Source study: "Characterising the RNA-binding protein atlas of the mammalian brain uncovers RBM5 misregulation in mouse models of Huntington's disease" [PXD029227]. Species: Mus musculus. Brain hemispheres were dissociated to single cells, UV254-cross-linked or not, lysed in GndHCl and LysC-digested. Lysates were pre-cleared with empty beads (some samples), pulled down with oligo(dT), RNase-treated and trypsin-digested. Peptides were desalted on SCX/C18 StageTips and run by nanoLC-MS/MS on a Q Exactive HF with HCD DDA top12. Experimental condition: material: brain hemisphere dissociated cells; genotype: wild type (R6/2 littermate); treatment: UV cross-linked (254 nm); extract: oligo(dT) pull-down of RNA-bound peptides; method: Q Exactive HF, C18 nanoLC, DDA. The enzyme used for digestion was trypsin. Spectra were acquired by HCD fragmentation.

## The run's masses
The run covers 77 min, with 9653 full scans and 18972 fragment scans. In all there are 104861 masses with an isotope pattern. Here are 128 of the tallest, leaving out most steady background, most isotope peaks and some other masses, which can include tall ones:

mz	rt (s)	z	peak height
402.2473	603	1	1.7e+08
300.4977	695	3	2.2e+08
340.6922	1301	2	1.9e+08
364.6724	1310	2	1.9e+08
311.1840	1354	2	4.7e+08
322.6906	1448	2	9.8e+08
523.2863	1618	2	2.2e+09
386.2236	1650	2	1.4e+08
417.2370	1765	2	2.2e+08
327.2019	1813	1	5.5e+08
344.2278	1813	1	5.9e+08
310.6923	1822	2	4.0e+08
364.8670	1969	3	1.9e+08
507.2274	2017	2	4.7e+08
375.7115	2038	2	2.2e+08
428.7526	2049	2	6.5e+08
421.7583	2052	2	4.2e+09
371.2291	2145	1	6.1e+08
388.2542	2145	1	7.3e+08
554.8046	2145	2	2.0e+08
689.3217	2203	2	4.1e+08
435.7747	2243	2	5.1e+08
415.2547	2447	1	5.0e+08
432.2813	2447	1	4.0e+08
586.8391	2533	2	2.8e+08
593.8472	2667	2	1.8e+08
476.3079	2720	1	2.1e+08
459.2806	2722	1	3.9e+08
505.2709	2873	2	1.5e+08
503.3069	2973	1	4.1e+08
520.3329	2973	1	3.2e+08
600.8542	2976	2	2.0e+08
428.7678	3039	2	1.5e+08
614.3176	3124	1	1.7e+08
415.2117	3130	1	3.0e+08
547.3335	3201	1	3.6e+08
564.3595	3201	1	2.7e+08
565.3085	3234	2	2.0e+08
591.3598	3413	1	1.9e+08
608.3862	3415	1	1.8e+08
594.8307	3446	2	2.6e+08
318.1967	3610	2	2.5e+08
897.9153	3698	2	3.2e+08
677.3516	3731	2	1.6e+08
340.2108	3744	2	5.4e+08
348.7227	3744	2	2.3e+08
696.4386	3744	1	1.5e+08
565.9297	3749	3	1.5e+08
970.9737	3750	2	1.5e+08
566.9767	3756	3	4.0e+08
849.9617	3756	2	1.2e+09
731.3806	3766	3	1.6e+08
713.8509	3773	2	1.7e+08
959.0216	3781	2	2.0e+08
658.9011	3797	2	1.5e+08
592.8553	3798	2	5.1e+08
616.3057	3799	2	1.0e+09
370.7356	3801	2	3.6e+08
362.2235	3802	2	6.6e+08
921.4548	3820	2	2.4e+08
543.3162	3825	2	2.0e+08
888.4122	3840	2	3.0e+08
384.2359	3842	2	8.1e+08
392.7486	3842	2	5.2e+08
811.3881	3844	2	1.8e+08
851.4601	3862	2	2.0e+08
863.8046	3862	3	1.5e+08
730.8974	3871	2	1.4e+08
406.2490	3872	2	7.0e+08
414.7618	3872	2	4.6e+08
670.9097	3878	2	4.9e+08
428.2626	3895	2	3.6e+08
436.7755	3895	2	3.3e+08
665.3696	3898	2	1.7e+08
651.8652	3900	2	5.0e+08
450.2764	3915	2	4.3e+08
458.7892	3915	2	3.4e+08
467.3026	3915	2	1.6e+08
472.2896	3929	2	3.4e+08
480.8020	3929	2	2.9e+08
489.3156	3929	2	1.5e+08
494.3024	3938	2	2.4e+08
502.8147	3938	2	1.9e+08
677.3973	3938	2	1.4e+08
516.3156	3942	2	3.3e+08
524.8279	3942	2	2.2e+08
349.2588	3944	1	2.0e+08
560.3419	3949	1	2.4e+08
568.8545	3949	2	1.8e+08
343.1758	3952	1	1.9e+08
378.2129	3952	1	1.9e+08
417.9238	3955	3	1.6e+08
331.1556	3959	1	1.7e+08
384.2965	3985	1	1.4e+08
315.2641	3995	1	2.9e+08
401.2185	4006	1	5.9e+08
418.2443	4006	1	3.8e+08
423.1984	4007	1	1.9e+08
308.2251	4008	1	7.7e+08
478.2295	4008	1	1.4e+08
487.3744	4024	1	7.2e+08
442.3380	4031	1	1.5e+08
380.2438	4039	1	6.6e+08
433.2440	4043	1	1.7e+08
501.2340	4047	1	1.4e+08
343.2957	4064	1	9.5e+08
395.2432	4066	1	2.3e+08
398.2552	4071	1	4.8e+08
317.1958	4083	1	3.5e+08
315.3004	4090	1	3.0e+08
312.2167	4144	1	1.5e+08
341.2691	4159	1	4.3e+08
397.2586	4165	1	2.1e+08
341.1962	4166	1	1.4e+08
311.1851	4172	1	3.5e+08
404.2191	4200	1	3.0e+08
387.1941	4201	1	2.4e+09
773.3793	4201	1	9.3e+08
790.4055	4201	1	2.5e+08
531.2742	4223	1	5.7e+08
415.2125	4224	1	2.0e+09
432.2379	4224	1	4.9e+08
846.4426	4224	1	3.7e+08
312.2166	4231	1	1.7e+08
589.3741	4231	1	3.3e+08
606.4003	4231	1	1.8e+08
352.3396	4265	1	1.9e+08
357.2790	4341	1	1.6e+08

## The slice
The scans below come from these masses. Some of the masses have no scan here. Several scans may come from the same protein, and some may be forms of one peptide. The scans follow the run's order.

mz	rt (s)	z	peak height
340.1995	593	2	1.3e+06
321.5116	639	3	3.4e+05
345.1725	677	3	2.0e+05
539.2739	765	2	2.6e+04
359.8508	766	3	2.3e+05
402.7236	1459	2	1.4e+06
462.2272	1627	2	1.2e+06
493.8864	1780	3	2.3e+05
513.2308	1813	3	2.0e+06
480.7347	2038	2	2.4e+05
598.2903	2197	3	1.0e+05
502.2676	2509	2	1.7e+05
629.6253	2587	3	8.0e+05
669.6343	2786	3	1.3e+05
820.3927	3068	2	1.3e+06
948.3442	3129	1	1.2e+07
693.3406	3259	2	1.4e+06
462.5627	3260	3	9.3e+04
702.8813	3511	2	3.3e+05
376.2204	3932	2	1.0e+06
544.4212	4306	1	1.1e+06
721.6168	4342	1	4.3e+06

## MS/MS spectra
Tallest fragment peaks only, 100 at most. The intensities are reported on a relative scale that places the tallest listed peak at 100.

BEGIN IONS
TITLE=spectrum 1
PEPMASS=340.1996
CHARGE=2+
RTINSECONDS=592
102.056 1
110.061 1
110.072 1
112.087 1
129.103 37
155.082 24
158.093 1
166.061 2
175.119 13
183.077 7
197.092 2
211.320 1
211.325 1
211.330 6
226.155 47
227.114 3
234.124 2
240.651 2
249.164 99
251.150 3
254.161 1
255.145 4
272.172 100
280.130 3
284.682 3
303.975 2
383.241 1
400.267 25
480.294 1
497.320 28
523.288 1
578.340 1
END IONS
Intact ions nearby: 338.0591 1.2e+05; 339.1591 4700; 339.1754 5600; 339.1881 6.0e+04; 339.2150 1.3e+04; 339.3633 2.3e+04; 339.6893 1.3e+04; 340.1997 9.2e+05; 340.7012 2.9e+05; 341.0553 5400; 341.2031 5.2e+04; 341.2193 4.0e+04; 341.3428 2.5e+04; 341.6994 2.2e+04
Likeliest peptide: GPVPGPR (prob. 85%)
Ions assigned: Imm-R-NH3 at 112.087 | b_2 at 155.082 | y_1-NH3 at 158.093 | y_1 at 175.119 | a_3 at 226.155 | y_2-H2O at 254.161 | y_2-NH3 at 255.145 | y_2 at 272.172

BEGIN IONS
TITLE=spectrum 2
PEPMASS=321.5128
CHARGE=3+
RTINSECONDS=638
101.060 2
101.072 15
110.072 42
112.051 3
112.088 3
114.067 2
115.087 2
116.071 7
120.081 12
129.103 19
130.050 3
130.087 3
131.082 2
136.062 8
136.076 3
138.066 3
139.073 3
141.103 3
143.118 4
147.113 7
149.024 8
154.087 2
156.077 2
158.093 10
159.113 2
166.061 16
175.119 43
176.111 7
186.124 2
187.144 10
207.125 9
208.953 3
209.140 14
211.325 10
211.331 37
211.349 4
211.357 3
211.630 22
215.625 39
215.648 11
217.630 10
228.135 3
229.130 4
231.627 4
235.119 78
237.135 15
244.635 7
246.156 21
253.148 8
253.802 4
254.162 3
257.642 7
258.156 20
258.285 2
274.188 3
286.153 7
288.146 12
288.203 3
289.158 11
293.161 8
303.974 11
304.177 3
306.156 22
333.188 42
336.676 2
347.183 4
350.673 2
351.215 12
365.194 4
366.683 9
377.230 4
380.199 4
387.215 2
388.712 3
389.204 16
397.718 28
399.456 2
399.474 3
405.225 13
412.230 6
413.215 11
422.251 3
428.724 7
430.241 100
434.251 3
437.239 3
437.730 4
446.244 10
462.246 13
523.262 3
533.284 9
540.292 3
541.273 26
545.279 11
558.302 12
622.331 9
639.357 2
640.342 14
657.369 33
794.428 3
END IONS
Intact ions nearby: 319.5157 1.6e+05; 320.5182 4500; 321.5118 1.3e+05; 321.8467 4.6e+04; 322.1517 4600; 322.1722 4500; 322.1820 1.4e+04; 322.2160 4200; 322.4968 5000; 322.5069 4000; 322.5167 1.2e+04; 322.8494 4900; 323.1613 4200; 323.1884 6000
Likeliest peptide: APHVQPSAR (prob. 99%)
Ions assigned: Imm-Q at 101.072 | Imm-H at 110.072 | Imm-R-NH3 at 112.088 | a_2 at 141.103 | y_1-NH3 at 158.093 | y_1 at 175.119 | internal PH-CO at 207.125 | internal HV-CO at 209.140 | y_4^2+ at 215.625 | internal VQ at 228.135 | y_2-NH3 at 229.130 | internal PH at 235.119 | internal HV at 237.135 | y_2 at 246.156 | b_3-H2O at 288.146 | b_3 at 306.156 | y_3 at 333.188 | b_7-NH3^2+ at 350.673 | internal HVQ at 365.194 | a_4 at 377.230 | b_4-H2O at 387.215 | y_7-H2O^2+ at 388.712 | y_7-NH3^2+ at 389.204 | y_7^2+ at 397.718 | b_4 at 405.225 | y_4-H2O at 412.230 | y_4-NH3 at 413.215 | y_4 at 430.241 | y_8-H2O^2+ at 437.239 | y_8-NH3^2+ at 437.730 | y_8^2+ at 446.244 | internal PHVQ at 462.246 | b_5 at 533.284 | y_5-H2O at 540.292 | y_5-NH3 at 541.273 | y_5 at 558.302 | y_6-H2O at 639.357 | y_6-NH3 at 640.342 | y_6 at 657.369 | y_7 at 794.428

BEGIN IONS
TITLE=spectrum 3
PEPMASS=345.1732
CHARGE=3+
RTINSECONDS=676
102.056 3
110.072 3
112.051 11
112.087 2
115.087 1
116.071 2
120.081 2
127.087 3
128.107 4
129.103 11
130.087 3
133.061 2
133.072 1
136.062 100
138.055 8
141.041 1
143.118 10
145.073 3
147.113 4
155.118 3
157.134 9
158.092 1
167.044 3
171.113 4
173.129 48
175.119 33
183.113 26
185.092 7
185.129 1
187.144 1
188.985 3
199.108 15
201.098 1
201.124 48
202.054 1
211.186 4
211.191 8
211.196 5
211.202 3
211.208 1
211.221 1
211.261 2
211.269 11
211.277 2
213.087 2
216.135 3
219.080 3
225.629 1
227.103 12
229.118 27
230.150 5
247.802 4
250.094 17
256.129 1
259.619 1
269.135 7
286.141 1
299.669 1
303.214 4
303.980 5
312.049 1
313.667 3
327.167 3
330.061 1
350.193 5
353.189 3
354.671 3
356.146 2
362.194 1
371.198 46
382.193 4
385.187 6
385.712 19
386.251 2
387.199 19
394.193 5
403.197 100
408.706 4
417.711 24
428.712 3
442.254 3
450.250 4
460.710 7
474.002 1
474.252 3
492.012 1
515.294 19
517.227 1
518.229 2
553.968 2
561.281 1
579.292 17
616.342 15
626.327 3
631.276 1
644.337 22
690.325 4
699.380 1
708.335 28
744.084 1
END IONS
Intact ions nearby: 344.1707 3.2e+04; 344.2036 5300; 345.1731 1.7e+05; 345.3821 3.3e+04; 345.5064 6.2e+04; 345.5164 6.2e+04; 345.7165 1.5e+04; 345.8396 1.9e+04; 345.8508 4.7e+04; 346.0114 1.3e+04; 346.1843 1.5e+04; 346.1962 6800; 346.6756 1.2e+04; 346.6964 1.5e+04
Likeliest peptide: LDPEEM[Oxidation]KR (prob. 99%)
Ions assigned: Imm-E at 102.056 | Imm-R-NH3 at 112.087 | y_1-NH3 at 158.092 | y_1 at 175.119 | a_2 at 201.124 | y_3^2+ at 225.629 | b_2 at 229.118 | y_6^3+ at 269.135 | y_2 at 303.214 | y_5^2+ at 354.671 | internal PEE at 356.146 | y_6-CH4SO^2+ at 371.198 | y_3-CH4SO at 386.251 | y_6-H2O^2+ at 394.193 | y_6^2+ at 403.197 | y_7-CH4SO^2+ at 428.712 | y_3 at 450.250 | y_7^2+ at 460.710 | y_4-CH4SO at 515.294 | y_4-H2O at 561.281 | y_4 at 579.292 | internal PEEM[Oxidation]K at 631.276 | y_5-CH4SO at 644.337 | y_5-H2O at 690.325 | y_5 at 708.335

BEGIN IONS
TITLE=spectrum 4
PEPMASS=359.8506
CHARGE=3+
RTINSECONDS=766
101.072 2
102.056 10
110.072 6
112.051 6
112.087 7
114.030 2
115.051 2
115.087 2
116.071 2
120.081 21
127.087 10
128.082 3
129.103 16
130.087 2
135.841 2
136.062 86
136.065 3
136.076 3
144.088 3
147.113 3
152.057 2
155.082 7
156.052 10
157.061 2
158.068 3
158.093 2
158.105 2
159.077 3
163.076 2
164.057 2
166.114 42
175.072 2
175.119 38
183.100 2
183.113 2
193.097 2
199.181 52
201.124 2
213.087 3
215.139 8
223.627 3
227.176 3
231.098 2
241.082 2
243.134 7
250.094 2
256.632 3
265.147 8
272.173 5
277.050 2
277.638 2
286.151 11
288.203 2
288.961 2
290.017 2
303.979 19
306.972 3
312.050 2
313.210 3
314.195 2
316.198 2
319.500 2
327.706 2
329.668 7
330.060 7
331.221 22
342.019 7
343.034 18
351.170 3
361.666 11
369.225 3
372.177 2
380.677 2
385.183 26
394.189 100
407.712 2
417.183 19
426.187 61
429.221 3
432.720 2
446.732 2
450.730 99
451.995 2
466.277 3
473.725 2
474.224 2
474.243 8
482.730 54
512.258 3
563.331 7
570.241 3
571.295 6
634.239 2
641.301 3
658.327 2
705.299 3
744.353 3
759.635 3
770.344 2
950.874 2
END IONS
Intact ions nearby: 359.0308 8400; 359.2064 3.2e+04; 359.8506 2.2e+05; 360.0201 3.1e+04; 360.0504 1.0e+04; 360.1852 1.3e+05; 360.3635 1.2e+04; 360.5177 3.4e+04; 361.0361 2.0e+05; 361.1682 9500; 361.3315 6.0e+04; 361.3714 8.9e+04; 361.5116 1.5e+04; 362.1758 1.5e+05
Likeliest peptide: IIEEM[Oxidation]DRR (prob. 99%)
Ions assigned: Imm-E at 102.056 | Imm-R-NH3 at 112.087 | y_1-NH3 at 158.093 | y_2^2+ at 166.114 | y_1 at 175.119 | a_2 at 199.181 | y_3^2+ at 223.627 | b_2 at 227.176 | y_2-H2O at 313.210 | y_2-NH3 at 314.195 | y_5-CH4SO^2+ at 329.668 | y_2 at 331.221 | y_5^2+ at 361.666 | internal IEE at 372.177 | y_6-CH4SO^2+ at 394.189 | y_6-H2O^2+ at 417.183 | y_6^2+ at 426.187 | y_3-NH3 at 429.221 | y_7-CH4SO^2+ at 450.730 | y_7-H2O^2+ at 473.725 | y_7-H2O^2+ isotope at 474.224 | y_7^2+ at 482.730 | y_5-CH4SO at 658.327 | y_5-NH3 at 705.299

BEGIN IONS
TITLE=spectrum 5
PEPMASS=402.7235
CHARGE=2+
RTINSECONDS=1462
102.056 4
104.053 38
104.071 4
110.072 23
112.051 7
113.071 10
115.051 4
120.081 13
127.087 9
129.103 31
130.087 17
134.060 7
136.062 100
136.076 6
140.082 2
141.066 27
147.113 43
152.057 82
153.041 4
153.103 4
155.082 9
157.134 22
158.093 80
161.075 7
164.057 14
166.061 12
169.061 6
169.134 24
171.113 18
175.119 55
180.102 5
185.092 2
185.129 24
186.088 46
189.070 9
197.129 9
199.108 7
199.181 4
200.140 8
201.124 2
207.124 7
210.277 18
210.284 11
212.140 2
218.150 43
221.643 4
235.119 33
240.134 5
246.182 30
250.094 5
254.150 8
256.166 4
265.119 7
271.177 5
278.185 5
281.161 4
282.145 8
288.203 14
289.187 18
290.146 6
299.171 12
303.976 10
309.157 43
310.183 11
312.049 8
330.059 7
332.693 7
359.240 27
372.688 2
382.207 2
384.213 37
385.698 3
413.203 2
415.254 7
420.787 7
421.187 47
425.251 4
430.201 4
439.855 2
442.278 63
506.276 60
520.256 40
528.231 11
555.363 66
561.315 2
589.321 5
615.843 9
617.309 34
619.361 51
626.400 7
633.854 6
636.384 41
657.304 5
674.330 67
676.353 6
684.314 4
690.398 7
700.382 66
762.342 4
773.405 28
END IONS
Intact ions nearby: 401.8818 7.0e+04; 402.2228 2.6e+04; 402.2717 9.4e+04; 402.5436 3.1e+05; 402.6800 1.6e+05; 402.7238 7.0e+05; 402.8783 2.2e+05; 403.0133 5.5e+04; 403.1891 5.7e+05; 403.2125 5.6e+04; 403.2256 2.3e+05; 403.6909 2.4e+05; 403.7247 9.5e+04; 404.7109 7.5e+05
Likeliest peptide: NAIM[Oxidation]AIR (prob. 95%)
Ions assigned: Imm-M at 104.053 | a_2 at 158.093 | b_2-NH3 at 169.061 | y_1 at 175.119 | b_2 at 186.088 | a_3 at 271.177 | y_5-CH4SO^2+ at 278.185 | b_3-H2O at 281.161 | b_3-NH3 at 282.145 | y_2 at 288.203 | b_3 at 299.171 | y_5^2+ at 310.183 | y_3 at 359.240 | b_4-CH4SO at 382.207 | y_4-CH4SO at 442.278 | y_4 at 506.276 | y_5-CH4SO at 555.363 | y_5 at 619.361 | y_6-CH4SO at 626.400 | y_6 at 690.398
Looks chimeric with: MGPVMDR, charge 2, m/z 403.19; its peaks: b_2 at 189.070 | y_2 at 290.146 | y_3 at 421.187 | y_4 at 520.256 | y_5 at 617.309 | y_6 at 674.330

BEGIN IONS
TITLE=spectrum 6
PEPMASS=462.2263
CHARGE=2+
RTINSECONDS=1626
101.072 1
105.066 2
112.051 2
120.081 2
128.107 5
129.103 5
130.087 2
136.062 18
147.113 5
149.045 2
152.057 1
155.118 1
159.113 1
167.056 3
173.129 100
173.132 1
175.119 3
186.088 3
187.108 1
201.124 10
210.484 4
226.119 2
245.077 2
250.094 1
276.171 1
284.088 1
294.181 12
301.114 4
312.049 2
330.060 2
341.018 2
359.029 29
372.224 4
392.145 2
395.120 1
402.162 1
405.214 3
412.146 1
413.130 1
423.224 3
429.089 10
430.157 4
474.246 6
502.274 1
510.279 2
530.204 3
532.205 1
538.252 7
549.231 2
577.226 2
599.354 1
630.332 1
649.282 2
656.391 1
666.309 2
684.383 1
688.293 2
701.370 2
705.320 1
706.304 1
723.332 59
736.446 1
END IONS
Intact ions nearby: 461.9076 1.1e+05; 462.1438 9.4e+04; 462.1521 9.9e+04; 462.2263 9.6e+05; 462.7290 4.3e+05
Likeliest peptide: SIGQDEFK (prob. 99%)
Ions assigned: Imm-Q at 101.072 | Imm-F at 120.081 | y_1-H2O at 129.103 | y_1-NH3 at 130.087 | y_1 at 147.113 | a_2 at 173.129 | internal GQ at 186.088 | b_2 at 201.124 | internal DE at 245.077 | y_2-H2O at 276.171 | y_2 at 294.181 | internal GQD at 301.114 | internal DEF at 392.145 | y_3-H2O at 405.214 | y_3 at 423.224 | internal GQDE at 430.157 | y_4 at 538.252 | y_5-NH3 at 649.282 | y_5 at 666.309 | y_6-H2O at 705.320 | y_6-NH3 at 706.304 | y_6 at 723.332

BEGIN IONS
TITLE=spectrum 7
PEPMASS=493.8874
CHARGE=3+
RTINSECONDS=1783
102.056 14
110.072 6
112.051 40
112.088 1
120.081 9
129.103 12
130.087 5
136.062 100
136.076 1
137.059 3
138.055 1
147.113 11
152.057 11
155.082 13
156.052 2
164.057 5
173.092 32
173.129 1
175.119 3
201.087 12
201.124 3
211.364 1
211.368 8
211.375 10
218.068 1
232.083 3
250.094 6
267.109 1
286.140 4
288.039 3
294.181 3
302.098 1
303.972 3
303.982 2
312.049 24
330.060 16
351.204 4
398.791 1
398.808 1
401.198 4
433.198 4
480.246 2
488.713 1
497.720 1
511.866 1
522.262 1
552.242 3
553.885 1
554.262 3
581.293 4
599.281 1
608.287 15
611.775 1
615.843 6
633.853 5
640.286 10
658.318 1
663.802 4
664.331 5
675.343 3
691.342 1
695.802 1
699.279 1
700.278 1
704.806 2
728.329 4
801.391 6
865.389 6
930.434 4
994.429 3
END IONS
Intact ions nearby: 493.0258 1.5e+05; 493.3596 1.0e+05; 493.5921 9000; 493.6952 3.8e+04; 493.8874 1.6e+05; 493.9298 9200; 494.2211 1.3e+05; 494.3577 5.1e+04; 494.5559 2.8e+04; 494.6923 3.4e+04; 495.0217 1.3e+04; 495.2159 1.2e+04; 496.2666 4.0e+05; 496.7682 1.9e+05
Likeliest peptide: AEGDIEHM[Oxidation]TEGFK (prob. 99%)
Ions assigned: Imm-E at 102.056 | Imm-H at 110.072 | Imm-F at 120.081 | y_1-H2O at 129.103 | y_1-NH3 at 130.087 | y_1 at 147.113 | a_2 at 173.092 | b_2 at 201.087 | internal GDI at 286.140 | y_2 at 294.181 | internal EGD at 302.098 | y_3 at 351.204 | y_7-CH4SO^2+ at 401.198 | y_7^2+ at 433.198 | y_4 at 480.246 | y_8-H2O^2+ at 488.713 | y_8^2+ at 497.720 | y_9-CH4SO^2+ at 522.262 | y_9^2+ at 554.262 | y_5 at 581.293 | y_11-CH4SO^2+ at 608.287 | y_10^2+ at 611.775 | y_11^2+ at 640.286 | y_6-CH4SO at 664.331 | y_12-H2O^2+ at 695.802 | y_12^2+ at 704.806 | y_6 at 728.329 | y_7-CH4SO at 801.391 | y_7 at 865.389 | y_8-CH4SO at 930.434 | y_8 at 994.429

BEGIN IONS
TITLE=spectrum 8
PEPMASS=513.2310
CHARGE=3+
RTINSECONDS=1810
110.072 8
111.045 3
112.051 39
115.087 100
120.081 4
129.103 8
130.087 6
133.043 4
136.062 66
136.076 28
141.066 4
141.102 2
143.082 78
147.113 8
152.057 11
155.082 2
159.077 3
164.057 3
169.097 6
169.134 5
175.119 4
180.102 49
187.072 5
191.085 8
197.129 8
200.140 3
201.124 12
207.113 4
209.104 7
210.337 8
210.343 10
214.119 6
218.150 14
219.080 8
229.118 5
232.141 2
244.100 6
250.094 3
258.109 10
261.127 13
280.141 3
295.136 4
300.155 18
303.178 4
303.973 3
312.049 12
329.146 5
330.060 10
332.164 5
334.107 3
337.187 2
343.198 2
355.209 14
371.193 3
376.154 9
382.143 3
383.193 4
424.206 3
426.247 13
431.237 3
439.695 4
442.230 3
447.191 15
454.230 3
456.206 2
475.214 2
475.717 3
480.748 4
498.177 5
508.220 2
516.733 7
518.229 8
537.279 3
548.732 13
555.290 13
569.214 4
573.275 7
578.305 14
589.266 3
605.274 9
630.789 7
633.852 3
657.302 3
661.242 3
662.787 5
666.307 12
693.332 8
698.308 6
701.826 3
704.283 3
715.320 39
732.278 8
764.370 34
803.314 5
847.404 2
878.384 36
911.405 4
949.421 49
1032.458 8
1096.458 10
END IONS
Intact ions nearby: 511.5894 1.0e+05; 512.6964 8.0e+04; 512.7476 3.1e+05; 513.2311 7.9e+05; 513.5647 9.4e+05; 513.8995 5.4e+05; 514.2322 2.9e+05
Likeliest peptide: AAADLM[Oxidation]AYC[Carbamidomethyl]EAHAK (prob. 99%)
Ions assigned: Imm-H at 110.072 | a_2 at 115.087 | y_1-H2O at 129.103 | y_1-NH3 at 130.087 | Imm-C(cam) at 133.043 | Imm-Y at 136.076 | b_2 at 143.082 | y_1 at 147.113 | internal AD-CO at 159.077 | internal AD at 187.072 | internal M[Oxidation]A-CO at 191.085 | y_2-H2O at 200.140 | y_2-NH3 at 201.124 | internal AH at 209.104 | b_3 at 214.119 | y_2 at 218.150 | internal M[Oxidation]A at 219.080 | internal DL at 229.118 | internal AAD at 258.109 | internal LM[Oxidation] at 261.127 | internal AHA at 280.141 | internal ADL at 300.155 | b_4 at 329.146 | internal LM[Oxidation]A at 332.164 | y_3 at 355.209 | internal AADL at 371.193 | internal DLM[Oxidation] at 376.154 | internal M[Oxidation]AY at 382.143 | y_4 at 426.247 | y_7^2+ at 439.695 | b_5 at 442.230 | internal ADLM[Oxidation] at 447.191 | y_8^2+ at 475.214 | internal C[Carbamidomethyl]EAH at 498.177 | y_9-CH4SO^2+ at 516.733 | y_5-H2O at 537.279 | y_9^2+ at 548.732 | y_5 at 555.290 | y_10-CH4SO^2+ at 573.275 | b_6 at 589.266 | y_10^2+ at 605.274 | y_11-CH4SO^2+ at 630.789 | y_11^2+ at 662.787 | y_12-CH4SO^2+ at 666.307 | y_12^2+ at 698.308 | y_6 at 715.320 | y_7 at 878.384 | y_8 at 949.421 | y_9-CH4SO at 1032.458 | y_9 at 1096.458

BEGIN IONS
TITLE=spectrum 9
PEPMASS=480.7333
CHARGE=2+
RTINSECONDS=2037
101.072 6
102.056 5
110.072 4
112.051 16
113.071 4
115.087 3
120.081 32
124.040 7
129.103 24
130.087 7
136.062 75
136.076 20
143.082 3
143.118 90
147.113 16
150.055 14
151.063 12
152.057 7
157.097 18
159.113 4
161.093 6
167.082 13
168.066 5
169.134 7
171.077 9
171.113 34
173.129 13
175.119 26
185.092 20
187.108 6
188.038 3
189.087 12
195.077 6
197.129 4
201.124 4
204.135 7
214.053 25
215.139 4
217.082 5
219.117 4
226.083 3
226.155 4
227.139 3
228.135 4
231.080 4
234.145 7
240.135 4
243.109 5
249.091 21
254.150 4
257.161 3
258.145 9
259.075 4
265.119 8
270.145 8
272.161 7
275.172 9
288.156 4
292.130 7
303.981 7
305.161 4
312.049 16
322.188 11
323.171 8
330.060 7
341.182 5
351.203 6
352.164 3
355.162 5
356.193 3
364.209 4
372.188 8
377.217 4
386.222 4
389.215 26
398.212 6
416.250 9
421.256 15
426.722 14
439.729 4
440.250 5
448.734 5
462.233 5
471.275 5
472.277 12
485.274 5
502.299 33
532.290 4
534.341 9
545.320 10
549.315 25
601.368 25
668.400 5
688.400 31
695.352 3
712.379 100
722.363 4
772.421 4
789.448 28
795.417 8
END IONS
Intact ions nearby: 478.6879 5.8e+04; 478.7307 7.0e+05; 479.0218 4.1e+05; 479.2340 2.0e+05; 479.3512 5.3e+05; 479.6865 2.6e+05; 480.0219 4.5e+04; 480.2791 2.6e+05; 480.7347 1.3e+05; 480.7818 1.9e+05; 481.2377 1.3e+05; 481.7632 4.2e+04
Likeliest peptide: TM[Oxidation]YQVFR (prob. 99%)
Ions assigned: Imm-Q at 101.072 | Imm-F at 120.081 | Imm-Y at 136.076 | y_1 at 175.119 | b_2-CH4SO at 185.092 | b_2-H2O at 231.080 | b_2 at 249.091 | y_2-NH3 at 305.161 | y_2 at 322.188 | y_3 at 421.256 | p-CH4SO^2+ at 448.734 | y_4-NH3 at 532.290 | y_4 at 549.315 | y_5-NH3 at 695.352 | y_5 at 712.379 | y_6-CH4SO at 795.417
Looks chimeric with: GLTSVINQK, charge 2, m/z 480.28; its peaks: y_1 at 147.113 | b_2 at 171.113 | b_3 at 272.161 | y_2 at 275.172 | y_3 at 389.215 | y_4 at 502.299 | y_5 at 601.368 | y_6 at 688.400 | y_7 at 789.448

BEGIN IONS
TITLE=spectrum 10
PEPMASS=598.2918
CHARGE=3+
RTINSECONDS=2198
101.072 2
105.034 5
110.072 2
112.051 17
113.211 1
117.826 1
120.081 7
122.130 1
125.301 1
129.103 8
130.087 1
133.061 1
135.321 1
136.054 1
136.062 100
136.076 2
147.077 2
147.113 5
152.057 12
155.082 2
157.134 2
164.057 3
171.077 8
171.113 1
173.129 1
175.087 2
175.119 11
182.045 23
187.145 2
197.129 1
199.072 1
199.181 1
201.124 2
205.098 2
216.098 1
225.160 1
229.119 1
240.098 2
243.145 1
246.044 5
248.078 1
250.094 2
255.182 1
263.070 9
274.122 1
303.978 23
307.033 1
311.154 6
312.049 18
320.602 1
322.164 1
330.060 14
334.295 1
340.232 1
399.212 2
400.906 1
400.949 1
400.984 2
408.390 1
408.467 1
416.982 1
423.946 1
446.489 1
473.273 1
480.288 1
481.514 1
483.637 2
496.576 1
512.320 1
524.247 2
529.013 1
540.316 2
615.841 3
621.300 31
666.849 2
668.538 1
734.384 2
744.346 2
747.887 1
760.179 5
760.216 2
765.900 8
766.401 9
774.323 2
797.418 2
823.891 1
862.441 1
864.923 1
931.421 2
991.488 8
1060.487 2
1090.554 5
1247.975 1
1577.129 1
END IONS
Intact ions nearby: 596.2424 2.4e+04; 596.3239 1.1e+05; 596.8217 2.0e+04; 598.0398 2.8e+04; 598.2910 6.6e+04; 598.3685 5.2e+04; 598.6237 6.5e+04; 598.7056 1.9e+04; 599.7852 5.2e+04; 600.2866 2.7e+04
Likeliest peptide: DM[Oxidation]PTNKVEQIPYGER (prob. 99%)
Ions assigned: Imm-Q at 101.072 | Imm-Y at 136.076 | y_1 at 175.119 | b_2-CH4SO at 199.072 | b_2 at 263.070 | y_5^2+ at 311.154 | y_4 at 524.247 | y_5 at 621.300 | y_11^2+ at 666.849 | y_6 at 734.384 | y_13^2+ at 765.900 | y_13^2+ isotope at 766.401 | y_7 at 862.441 | b_8 at 931.421 | y_8 at 991.488 | y_9 at 1090.554

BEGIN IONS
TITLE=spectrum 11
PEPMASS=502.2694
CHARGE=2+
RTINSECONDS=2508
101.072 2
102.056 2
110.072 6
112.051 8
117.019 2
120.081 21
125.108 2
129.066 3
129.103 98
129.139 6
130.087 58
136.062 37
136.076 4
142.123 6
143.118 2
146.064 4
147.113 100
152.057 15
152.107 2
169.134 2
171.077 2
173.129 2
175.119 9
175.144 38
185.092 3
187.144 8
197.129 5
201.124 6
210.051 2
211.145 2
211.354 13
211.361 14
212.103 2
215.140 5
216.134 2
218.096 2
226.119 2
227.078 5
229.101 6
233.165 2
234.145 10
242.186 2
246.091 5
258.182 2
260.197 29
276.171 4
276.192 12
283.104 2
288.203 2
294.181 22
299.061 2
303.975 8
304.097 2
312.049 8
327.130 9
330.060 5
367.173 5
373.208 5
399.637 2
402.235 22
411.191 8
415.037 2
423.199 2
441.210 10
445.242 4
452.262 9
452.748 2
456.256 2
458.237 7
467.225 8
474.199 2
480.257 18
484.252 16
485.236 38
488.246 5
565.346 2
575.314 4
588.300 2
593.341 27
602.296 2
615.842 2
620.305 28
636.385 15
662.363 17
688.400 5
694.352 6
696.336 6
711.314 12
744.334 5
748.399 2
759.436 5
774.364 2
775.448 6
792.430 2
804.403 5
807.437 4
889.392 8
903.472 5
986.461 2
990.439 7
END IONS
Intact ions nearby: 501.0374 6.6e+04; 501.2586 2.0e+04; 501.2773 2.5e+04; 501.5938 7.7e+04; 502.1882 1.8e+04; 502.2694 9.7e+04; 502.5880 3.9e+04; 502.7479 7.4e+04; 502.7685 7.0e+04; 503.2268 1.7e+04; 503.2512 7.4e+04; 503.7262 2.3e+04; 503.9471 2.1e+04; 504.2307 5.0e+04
Likeliest peptide: AGTHILC[Trioxidation]IK (prob. 90%)
Ions assigned: a_2 at 101.072 | Imm-H at 110.072 | b_2 at 129.066 | y_1-H2O at 129.103 | y_1-NH3 at 130.087 | y_1 at 147.113 | b_3-H2O at 212.103 | y_2-H2O at 242.186 | y_2 at 260.197 | b_4 at 367.173 | y_3 at 411.191 | a_5 at 452.262 | y_8-NH3^2+ at 458.237 | b_5 at 480.257 | a_6 at 565.346 | b_6 at 593.341 | b_7 at 744.334

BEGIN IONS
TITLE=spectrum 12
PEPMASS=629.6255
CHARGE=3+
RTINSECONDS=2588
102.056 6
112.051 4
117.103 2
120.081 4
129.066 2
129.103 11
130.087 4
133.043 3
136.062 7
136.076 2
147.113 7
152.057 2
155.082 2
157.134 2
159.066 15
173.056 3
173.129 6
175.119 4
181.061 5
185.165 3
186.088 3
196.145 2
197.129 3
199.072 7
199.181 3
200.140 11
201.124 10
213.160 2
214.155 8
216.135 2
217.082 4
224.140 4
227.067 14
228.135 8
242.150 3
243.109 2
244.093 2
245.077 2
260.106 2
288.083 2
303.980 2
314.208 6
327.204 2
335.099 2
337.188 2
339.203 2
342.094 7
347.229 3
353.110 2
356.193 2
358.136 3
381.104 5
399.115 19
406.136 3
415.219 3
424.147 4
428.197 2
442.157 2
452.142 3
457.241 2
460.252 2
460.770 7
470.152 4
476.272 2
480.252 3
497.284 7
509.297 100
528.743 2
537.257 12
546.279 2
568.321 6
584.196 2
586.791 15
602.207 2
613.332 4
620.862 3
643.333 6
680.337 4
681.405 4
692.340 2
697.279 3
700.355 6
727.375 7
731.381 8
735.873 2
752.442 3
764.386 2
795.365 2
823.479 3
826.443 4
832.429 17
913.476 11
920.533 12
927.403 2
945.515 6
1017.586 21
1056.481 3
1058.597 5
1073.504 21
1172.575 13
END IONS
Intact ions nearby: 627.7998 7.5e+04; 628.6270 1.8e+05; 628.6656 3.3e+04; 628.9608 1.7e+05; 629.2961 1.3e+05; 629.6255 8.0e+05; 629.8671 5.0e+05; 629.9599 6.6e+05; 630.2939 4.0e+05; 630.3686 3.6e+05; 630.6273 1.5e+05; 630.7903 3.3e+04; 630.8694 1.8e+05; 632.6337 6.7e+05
Likeliest peptide: EDDGANIVC[Carbamidomethyl]SVNHESLK (prob. 99%)
Ions assigned: a_1 at 102.056 | y_1-H2O at 129.103 | y_1-NH3 at 130.087 | Imm-C(cam) at 133.043 | y_1 at 147.113 | a_2 at 217.082 | b_2-H2O at 227.067 | internal GAN at 243.109 | internal DGA at 244.093 | b_2 at 245.077 | internal DDG at 288.083 | internal NIV at 327.204 | b_3-H2O at 342.094 | y_3 at 347.229 | internal GANI at 356.193 | internal DGAN at 358.136 | b_4-H2O at 399.115 | y_8^2+ at 457.241 | b_5-H2O at 470.152 | y_4 at 476.272 | y_9-NH3^2+ at 528.743 | y_9^2+ at 537.257 | b_6-H2O at 584.196 | y_10^2+ at 586.791 | b_6 at 602.207 | y_5 at 613.332 | y_11^2+ at 643.333 | b_7-H2O at 697.279 | y_12^2+ at 700.355 | y_6 at 727.375 | y_13^2+ at 735.873 | y_14^2+ at 764.386 | y_7 at 826.443 | y_8 at 913.476 | y_9-NH3 at 1056.481 | y_9 at 1073.504 | y_10 at 1172.575
Looks chimeric with: QLPPAALAPGAPR, charge 2, m/z 629.87; its peaks: y_1 at 175.119 | b_2 at 242.150 | b_3 at 339.203 | y_5 at 497.284 | y_6 at 568.321 | y_7 at 681.405 | y_8 at 752.442 | y_9 at 823.479 | y_10 at 920.533 | y_11 at 1017.586

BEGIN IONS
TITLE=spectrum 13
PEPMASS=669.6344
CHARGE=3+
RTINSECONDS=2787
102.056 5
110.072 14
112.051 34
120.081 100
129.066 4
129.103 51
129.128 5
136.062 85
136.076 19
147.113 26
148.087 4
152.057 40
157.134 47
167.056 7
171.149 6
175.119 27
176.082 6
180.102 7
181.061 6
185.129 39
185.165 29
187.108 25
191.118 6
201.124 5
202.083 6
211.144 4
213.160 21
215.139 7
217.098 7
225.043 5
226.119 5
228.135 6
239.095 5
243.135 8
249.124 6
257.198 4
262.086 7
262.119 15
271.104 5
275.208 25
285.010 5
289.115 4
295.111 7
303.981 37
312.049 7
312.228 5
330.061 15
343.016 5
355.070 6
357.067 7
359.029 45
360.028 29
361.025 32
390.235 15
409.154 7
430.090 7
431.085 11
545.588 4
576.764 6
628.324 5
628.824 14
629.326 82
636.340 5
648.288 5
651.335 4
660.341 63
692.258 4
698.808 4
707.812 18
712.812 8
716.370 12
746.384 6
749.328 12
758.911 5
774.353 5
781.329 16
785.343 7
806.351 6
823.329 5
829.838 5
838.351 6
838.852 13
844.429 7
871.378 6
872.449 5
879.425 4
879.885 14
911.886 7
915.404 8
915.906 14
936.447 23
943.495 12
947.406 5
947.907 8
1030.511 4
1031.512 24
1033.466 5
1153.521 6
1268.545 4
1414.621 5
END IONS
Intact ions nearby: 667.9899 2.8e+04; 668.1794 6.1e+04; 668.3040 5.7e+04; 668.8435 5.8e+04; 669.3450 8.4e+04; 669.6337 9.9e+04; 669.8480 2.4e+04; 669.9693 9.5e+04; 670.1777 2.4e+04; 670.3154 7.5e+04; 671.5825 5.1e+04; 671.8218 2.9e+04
Likeliest peptide: IAFNM[Oxidation]FDTDGNEM[Oxidation]VDKK (prob. 99%)
Ions assigned: Imm-E at 102.056 | Imm-F at 120.081 | y_1-H2O at 129.103 | y_1 at 147.113 | a_2 at 157.134 | b_2 at 185.129 | y_3-NH3^2+ at 187.108 | y_2-H2O at 257.198 | y_2 at 275.208 | y_3 at 390.235 | internal FNM[Oxidation] at 409.154 | y_10^2+ at 576.764 | y_5 at 636.340 | y_12-H2O^2+ at 698.808 | y_12^2+ at 707.812 | y_13-CH4SO^2+ at 749.328 | y_13^2+ at 781.329 | y_14-CH4SO^2+ at 806.351 | y_14-NH3^2+ at 829.838 | y_14^2+ at 838.351 | y_8-CH4SO at 872.449 | y_7 at 879.425 | y_15-CH4SO^2+ at 879.885 | y_15^2+ at 911.886 | y_16-CH4SO^2+ at 915.404 | y_16-CH4SO^2+ isotope at 915.906 | y_8 at 936.447 | y_16^2+ at 947.406 | y_16^2+ isotope at 947.907 | y_9-H2O at 1033.466 | y_12 at 1414.621

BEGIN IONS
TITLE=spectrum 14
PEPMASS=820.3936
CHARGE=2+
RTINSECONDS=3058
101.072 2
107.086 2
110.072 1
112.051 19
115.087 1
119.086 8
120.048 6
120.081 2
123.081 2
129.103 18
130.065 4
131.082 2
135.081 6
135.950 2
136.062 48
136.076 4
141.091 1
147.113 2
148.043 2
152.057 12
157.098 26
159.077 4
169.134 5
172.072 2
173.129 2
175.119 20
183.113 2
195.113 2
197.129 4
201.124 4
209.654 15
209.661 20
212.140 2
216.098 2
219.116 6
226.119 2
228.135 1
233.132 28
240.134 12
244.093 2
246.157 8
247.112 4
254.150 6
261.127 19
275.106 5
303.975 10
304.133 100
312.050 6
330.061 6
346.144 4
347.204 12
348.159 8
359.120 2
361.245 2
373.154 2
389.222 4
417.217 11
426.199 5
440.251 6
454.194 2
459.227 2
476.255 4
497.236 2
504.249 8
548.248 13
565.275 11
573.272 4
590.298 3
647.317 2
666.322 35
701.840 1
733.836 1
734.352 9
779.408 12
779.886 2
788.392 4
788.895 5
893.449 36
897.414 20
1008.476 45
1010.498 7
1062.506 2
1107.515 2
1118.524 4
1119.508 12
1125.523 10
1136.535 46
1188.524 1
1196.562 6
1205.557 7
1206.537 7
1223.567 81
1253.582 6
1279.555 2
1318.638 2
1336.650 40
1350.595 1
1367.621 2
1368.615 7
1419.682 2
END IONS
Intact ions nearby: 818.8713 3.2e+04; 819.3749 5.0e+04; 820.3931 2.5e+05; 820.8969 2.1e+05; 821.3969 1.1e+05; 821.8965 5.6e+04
Likeliest peptide: GVM[Oxidation]LSQDNITW[Dioxidation]TAR (prob. 90%)
Ions assigned: Imm-Q at 101.072 | a_2 at 129.103 | b_2 at 157.098 | internal LS-CO at 173.129 | y_1 at 175.119 | internal LS-H2O at 183.113 | internal LS at 201.124 | internal SQ at 216.098 | internal VM[Oxidation]-CO at 219.116 | internal NI at 228.135 | internal M[Oxidation]L-CO at 233.132 | b_3-CH4SO at 240.134 | internal QD at 244.093 | y_2 at 246.157 | internal VM[Oxidation] at 247.112 | internal M[Oxidation]L at 261.127 | b_3 at 304.133 | y_3 at 347.204 | internal M[Oxidation]LS at 348.159 | a_4 at 389.222 | b_4 at 417.217 | b_5-CH4SO at 440.251 | a_5 at 476.255 | b_5 at 504.249 | y_4-NH3 at 548.248 | y_4 at 565.275 | y_5 at 666.322 | y_12-NH3^2+ at 733.836 | y_6 at 779.408 | p-CH4SO^2+ at 788.392 | p-CH4SO^2+ isotope at 788.895 | y_7 at 893.449 | y_8 at 1008.476 | y_9-H2O at 1118.524 | y_9-NH3 at 1119.508 | y_9 at 1136.535 | y_10-H2O at 1205.557 | y_10-NH3 at 1206.537 | y_10 at 1223.567 | y_11-H2O at 1318.638 | y_11 at 1336.650 | y_12-CH4SO at 1419.682

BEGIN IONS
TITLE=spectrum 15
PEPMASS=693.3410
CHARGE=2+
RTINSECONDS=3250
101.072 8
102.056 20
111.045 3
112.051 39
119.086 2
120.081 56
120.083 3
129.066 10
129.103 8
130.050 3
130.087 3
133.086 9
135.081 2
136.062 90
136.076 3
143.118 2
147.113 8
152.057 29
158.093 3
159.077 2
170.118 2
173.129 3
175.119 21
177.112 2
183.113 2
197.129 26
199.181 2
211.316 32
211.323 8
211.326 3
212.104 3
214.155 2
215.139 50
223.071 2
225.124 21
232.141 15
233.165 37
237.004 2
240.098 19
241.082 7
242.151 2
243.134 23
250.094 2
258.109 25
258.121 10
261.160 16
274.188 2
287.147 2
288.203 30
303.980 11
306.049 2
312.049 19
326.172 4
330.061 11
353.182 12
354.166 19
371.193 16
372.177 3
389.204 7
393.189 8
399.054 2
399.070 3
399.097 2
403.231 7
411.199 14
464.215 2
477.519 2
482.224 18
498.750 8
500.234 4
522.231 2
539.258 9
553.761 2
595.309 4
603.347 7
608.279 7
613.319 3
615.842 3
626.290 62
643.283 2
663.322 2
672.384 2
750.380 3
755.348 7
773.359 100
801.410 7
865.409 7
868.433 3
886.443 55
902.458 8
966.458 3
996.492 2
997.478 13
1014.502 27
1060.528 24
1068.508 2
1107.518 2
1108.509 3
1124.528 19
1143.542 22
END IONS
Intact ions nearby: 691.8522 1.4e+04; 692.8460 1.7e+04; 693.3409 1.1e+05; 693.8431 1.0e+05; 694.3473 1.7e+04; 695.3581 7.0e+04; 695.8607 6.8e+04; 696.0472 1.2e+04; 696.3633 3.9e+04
Likeliest peptide: FLGTTDM[Oxidation]SIDLR picked at isotope +1 (prob. 85%)
Ions assigned: Imm-F at 120.081 | y_1-NH3 at 158.093 | y_1 at 175.119 | a_2 at 233.165 | b_2 at 261.160 | y_2 at 288.203 | y_3 at 403.231 | y_10-H2O^2+ at 553.761 | y_5 at 603.347 | y_6 at 750.380 | y_7-CH4SO at 801.410 | y_7 at 865.409 | y_8-CH4SO at 902.458 | y_8 at 966.458 | y_10-CH4SO at 1060.528 | y_10 at 1124.528

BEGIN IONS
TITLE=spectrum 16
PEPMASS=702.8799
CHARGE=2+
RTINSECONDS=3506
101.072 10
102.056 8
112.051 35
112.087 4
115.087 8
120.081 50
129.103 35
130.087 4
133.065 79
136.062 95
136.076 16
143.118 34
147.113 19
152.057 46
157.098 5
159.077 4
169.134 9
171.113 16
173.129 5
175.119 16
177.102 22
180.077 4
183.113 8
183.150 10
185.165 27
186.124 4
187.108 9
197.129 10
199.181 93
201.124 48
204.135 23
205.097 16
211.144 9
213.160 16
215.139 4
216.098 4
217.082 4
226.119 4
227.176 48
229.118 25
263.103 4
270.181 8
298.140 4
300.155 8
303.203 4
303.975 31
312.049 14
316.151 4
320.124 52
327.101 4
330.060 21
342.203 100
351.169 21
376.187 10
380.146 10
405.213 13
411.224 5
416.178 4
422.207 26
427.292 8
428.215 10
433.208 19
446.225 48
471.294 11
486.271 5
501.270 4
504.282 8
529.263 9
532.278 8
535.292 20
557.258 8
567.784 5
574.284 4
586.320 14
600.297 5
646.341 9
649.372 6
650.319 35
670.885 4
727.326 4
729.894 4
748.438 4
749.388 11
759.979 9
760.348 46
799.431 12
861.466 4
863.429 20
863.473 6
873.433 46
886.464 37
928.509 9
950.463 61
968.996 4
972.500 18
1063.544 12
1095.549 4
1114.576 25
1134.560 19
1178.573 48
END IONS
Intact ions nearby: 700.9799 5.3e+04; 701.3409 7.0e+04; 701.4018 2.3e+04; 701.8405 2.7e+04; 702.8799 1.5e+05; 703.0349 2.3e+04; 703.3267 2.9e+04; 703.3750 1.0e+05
Likeliest peptide: ILDISNVDLAM[Oxidation]GK (prob. 90%)
Ions assigned: y_1-H2O at 129.103 | y_1-NH3 at 130.087 | y_1 at 147.113 | y_2-H2O at 186.124 | y_2-NH3 at 187.108 | a_2 at 199.181 | y_2 at 204.135 | b_2 at 227.176 | internal DIS-H2O at 298.140 | internal DLA at 300.155 | internal DIS at 316.151 | b_3 at 342.203 | y_3 at 351.169 | internal SNVD at 416.178 | y_4 at 422.207 | y_5-CH4SO at 471.294 | y_10^2+ at 532.278 | y_5 at 535.292 | y_6-CH4SO at 586.320 | y_6 at 650.319 | y_7 at 749.388 | y_8-CH4SO at 799.431 | y_8 at 863.429 | y_9-CH4SO at 886.464 | y_9 at 950.463 | y_10 at 1063.544 | y_11-CH4SO at 1114.576 | y_11 at 1178.573

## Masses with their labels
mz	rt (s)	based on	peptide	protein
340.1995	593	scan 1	GPVPGPR	Cstf2
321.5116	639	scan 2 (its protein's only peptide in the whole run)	APHVQPSAR	Fam8a1 (rests on one peptide)
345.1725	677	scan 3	LDPEEM[Oxidation]KR	Tomm5
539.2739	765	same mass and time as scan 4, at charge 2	IIEEM[Oxidation]DRR	Gria3
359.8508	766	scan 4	IIEEM[Oxidation]DRR	Gria3
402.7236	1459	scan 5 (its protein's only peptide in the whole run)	NAIM[Oxidation]AIR	Idh3g (or a close relative) (rests on one peptide)
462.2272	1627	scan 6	SIGQDEFK	Micu3
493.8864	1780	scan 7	AEGDIEHM[Oxidation]TEGFK	Atxn10
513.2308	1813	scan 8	AAADLM[Oxidation]AYC[Carbamidomethyl]EAHAK	Gng2
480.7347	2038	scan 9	TM[Oxidation]YQVFR	Acsl6
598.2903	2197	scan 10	DM[Oxidation]PTNKVEQIPYGER	Ylpm1
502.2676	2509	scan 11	AGTHILC[Trioxidation]IK	Pc
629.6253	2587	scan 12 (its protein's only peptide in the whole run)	EDDGANIVC[Carbamidomethyl]SVNHESLK	Cadm3 (rests on one peptide)
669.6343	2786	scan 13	IAFNM[Oxidation]FDTDGNEM[Oxidation]VDKK	Micu3
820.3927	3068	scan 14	GVM[Oxidation]LSQDNITW[Dioxidation]TAR	Acsbg1
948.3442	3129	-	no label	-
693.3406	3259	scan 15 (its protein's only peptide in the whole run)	FLGTTDM[Oxidation]SIDLR picked at isotope +1	Nwd2 (rests on one peptide)
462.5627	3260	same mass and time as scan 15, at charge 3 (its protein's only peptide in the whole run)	FLGTTDM[Oxidation]SIDLR picked at isotope +1	Nwd2 (rests on one peptide)
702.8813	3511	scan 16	ILDISNVDLAM[Oxidation]GK	Timm44
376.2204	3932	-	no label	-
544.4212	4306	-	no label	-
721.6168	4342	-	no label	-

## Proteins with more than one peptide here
- Scans 6 and 13: 2 peptides of Calcium uptake protein 3, mitochondrial (Micu3, Q9CTY5). These scans cover residues 232-248 and 445-452 of its 523 residues.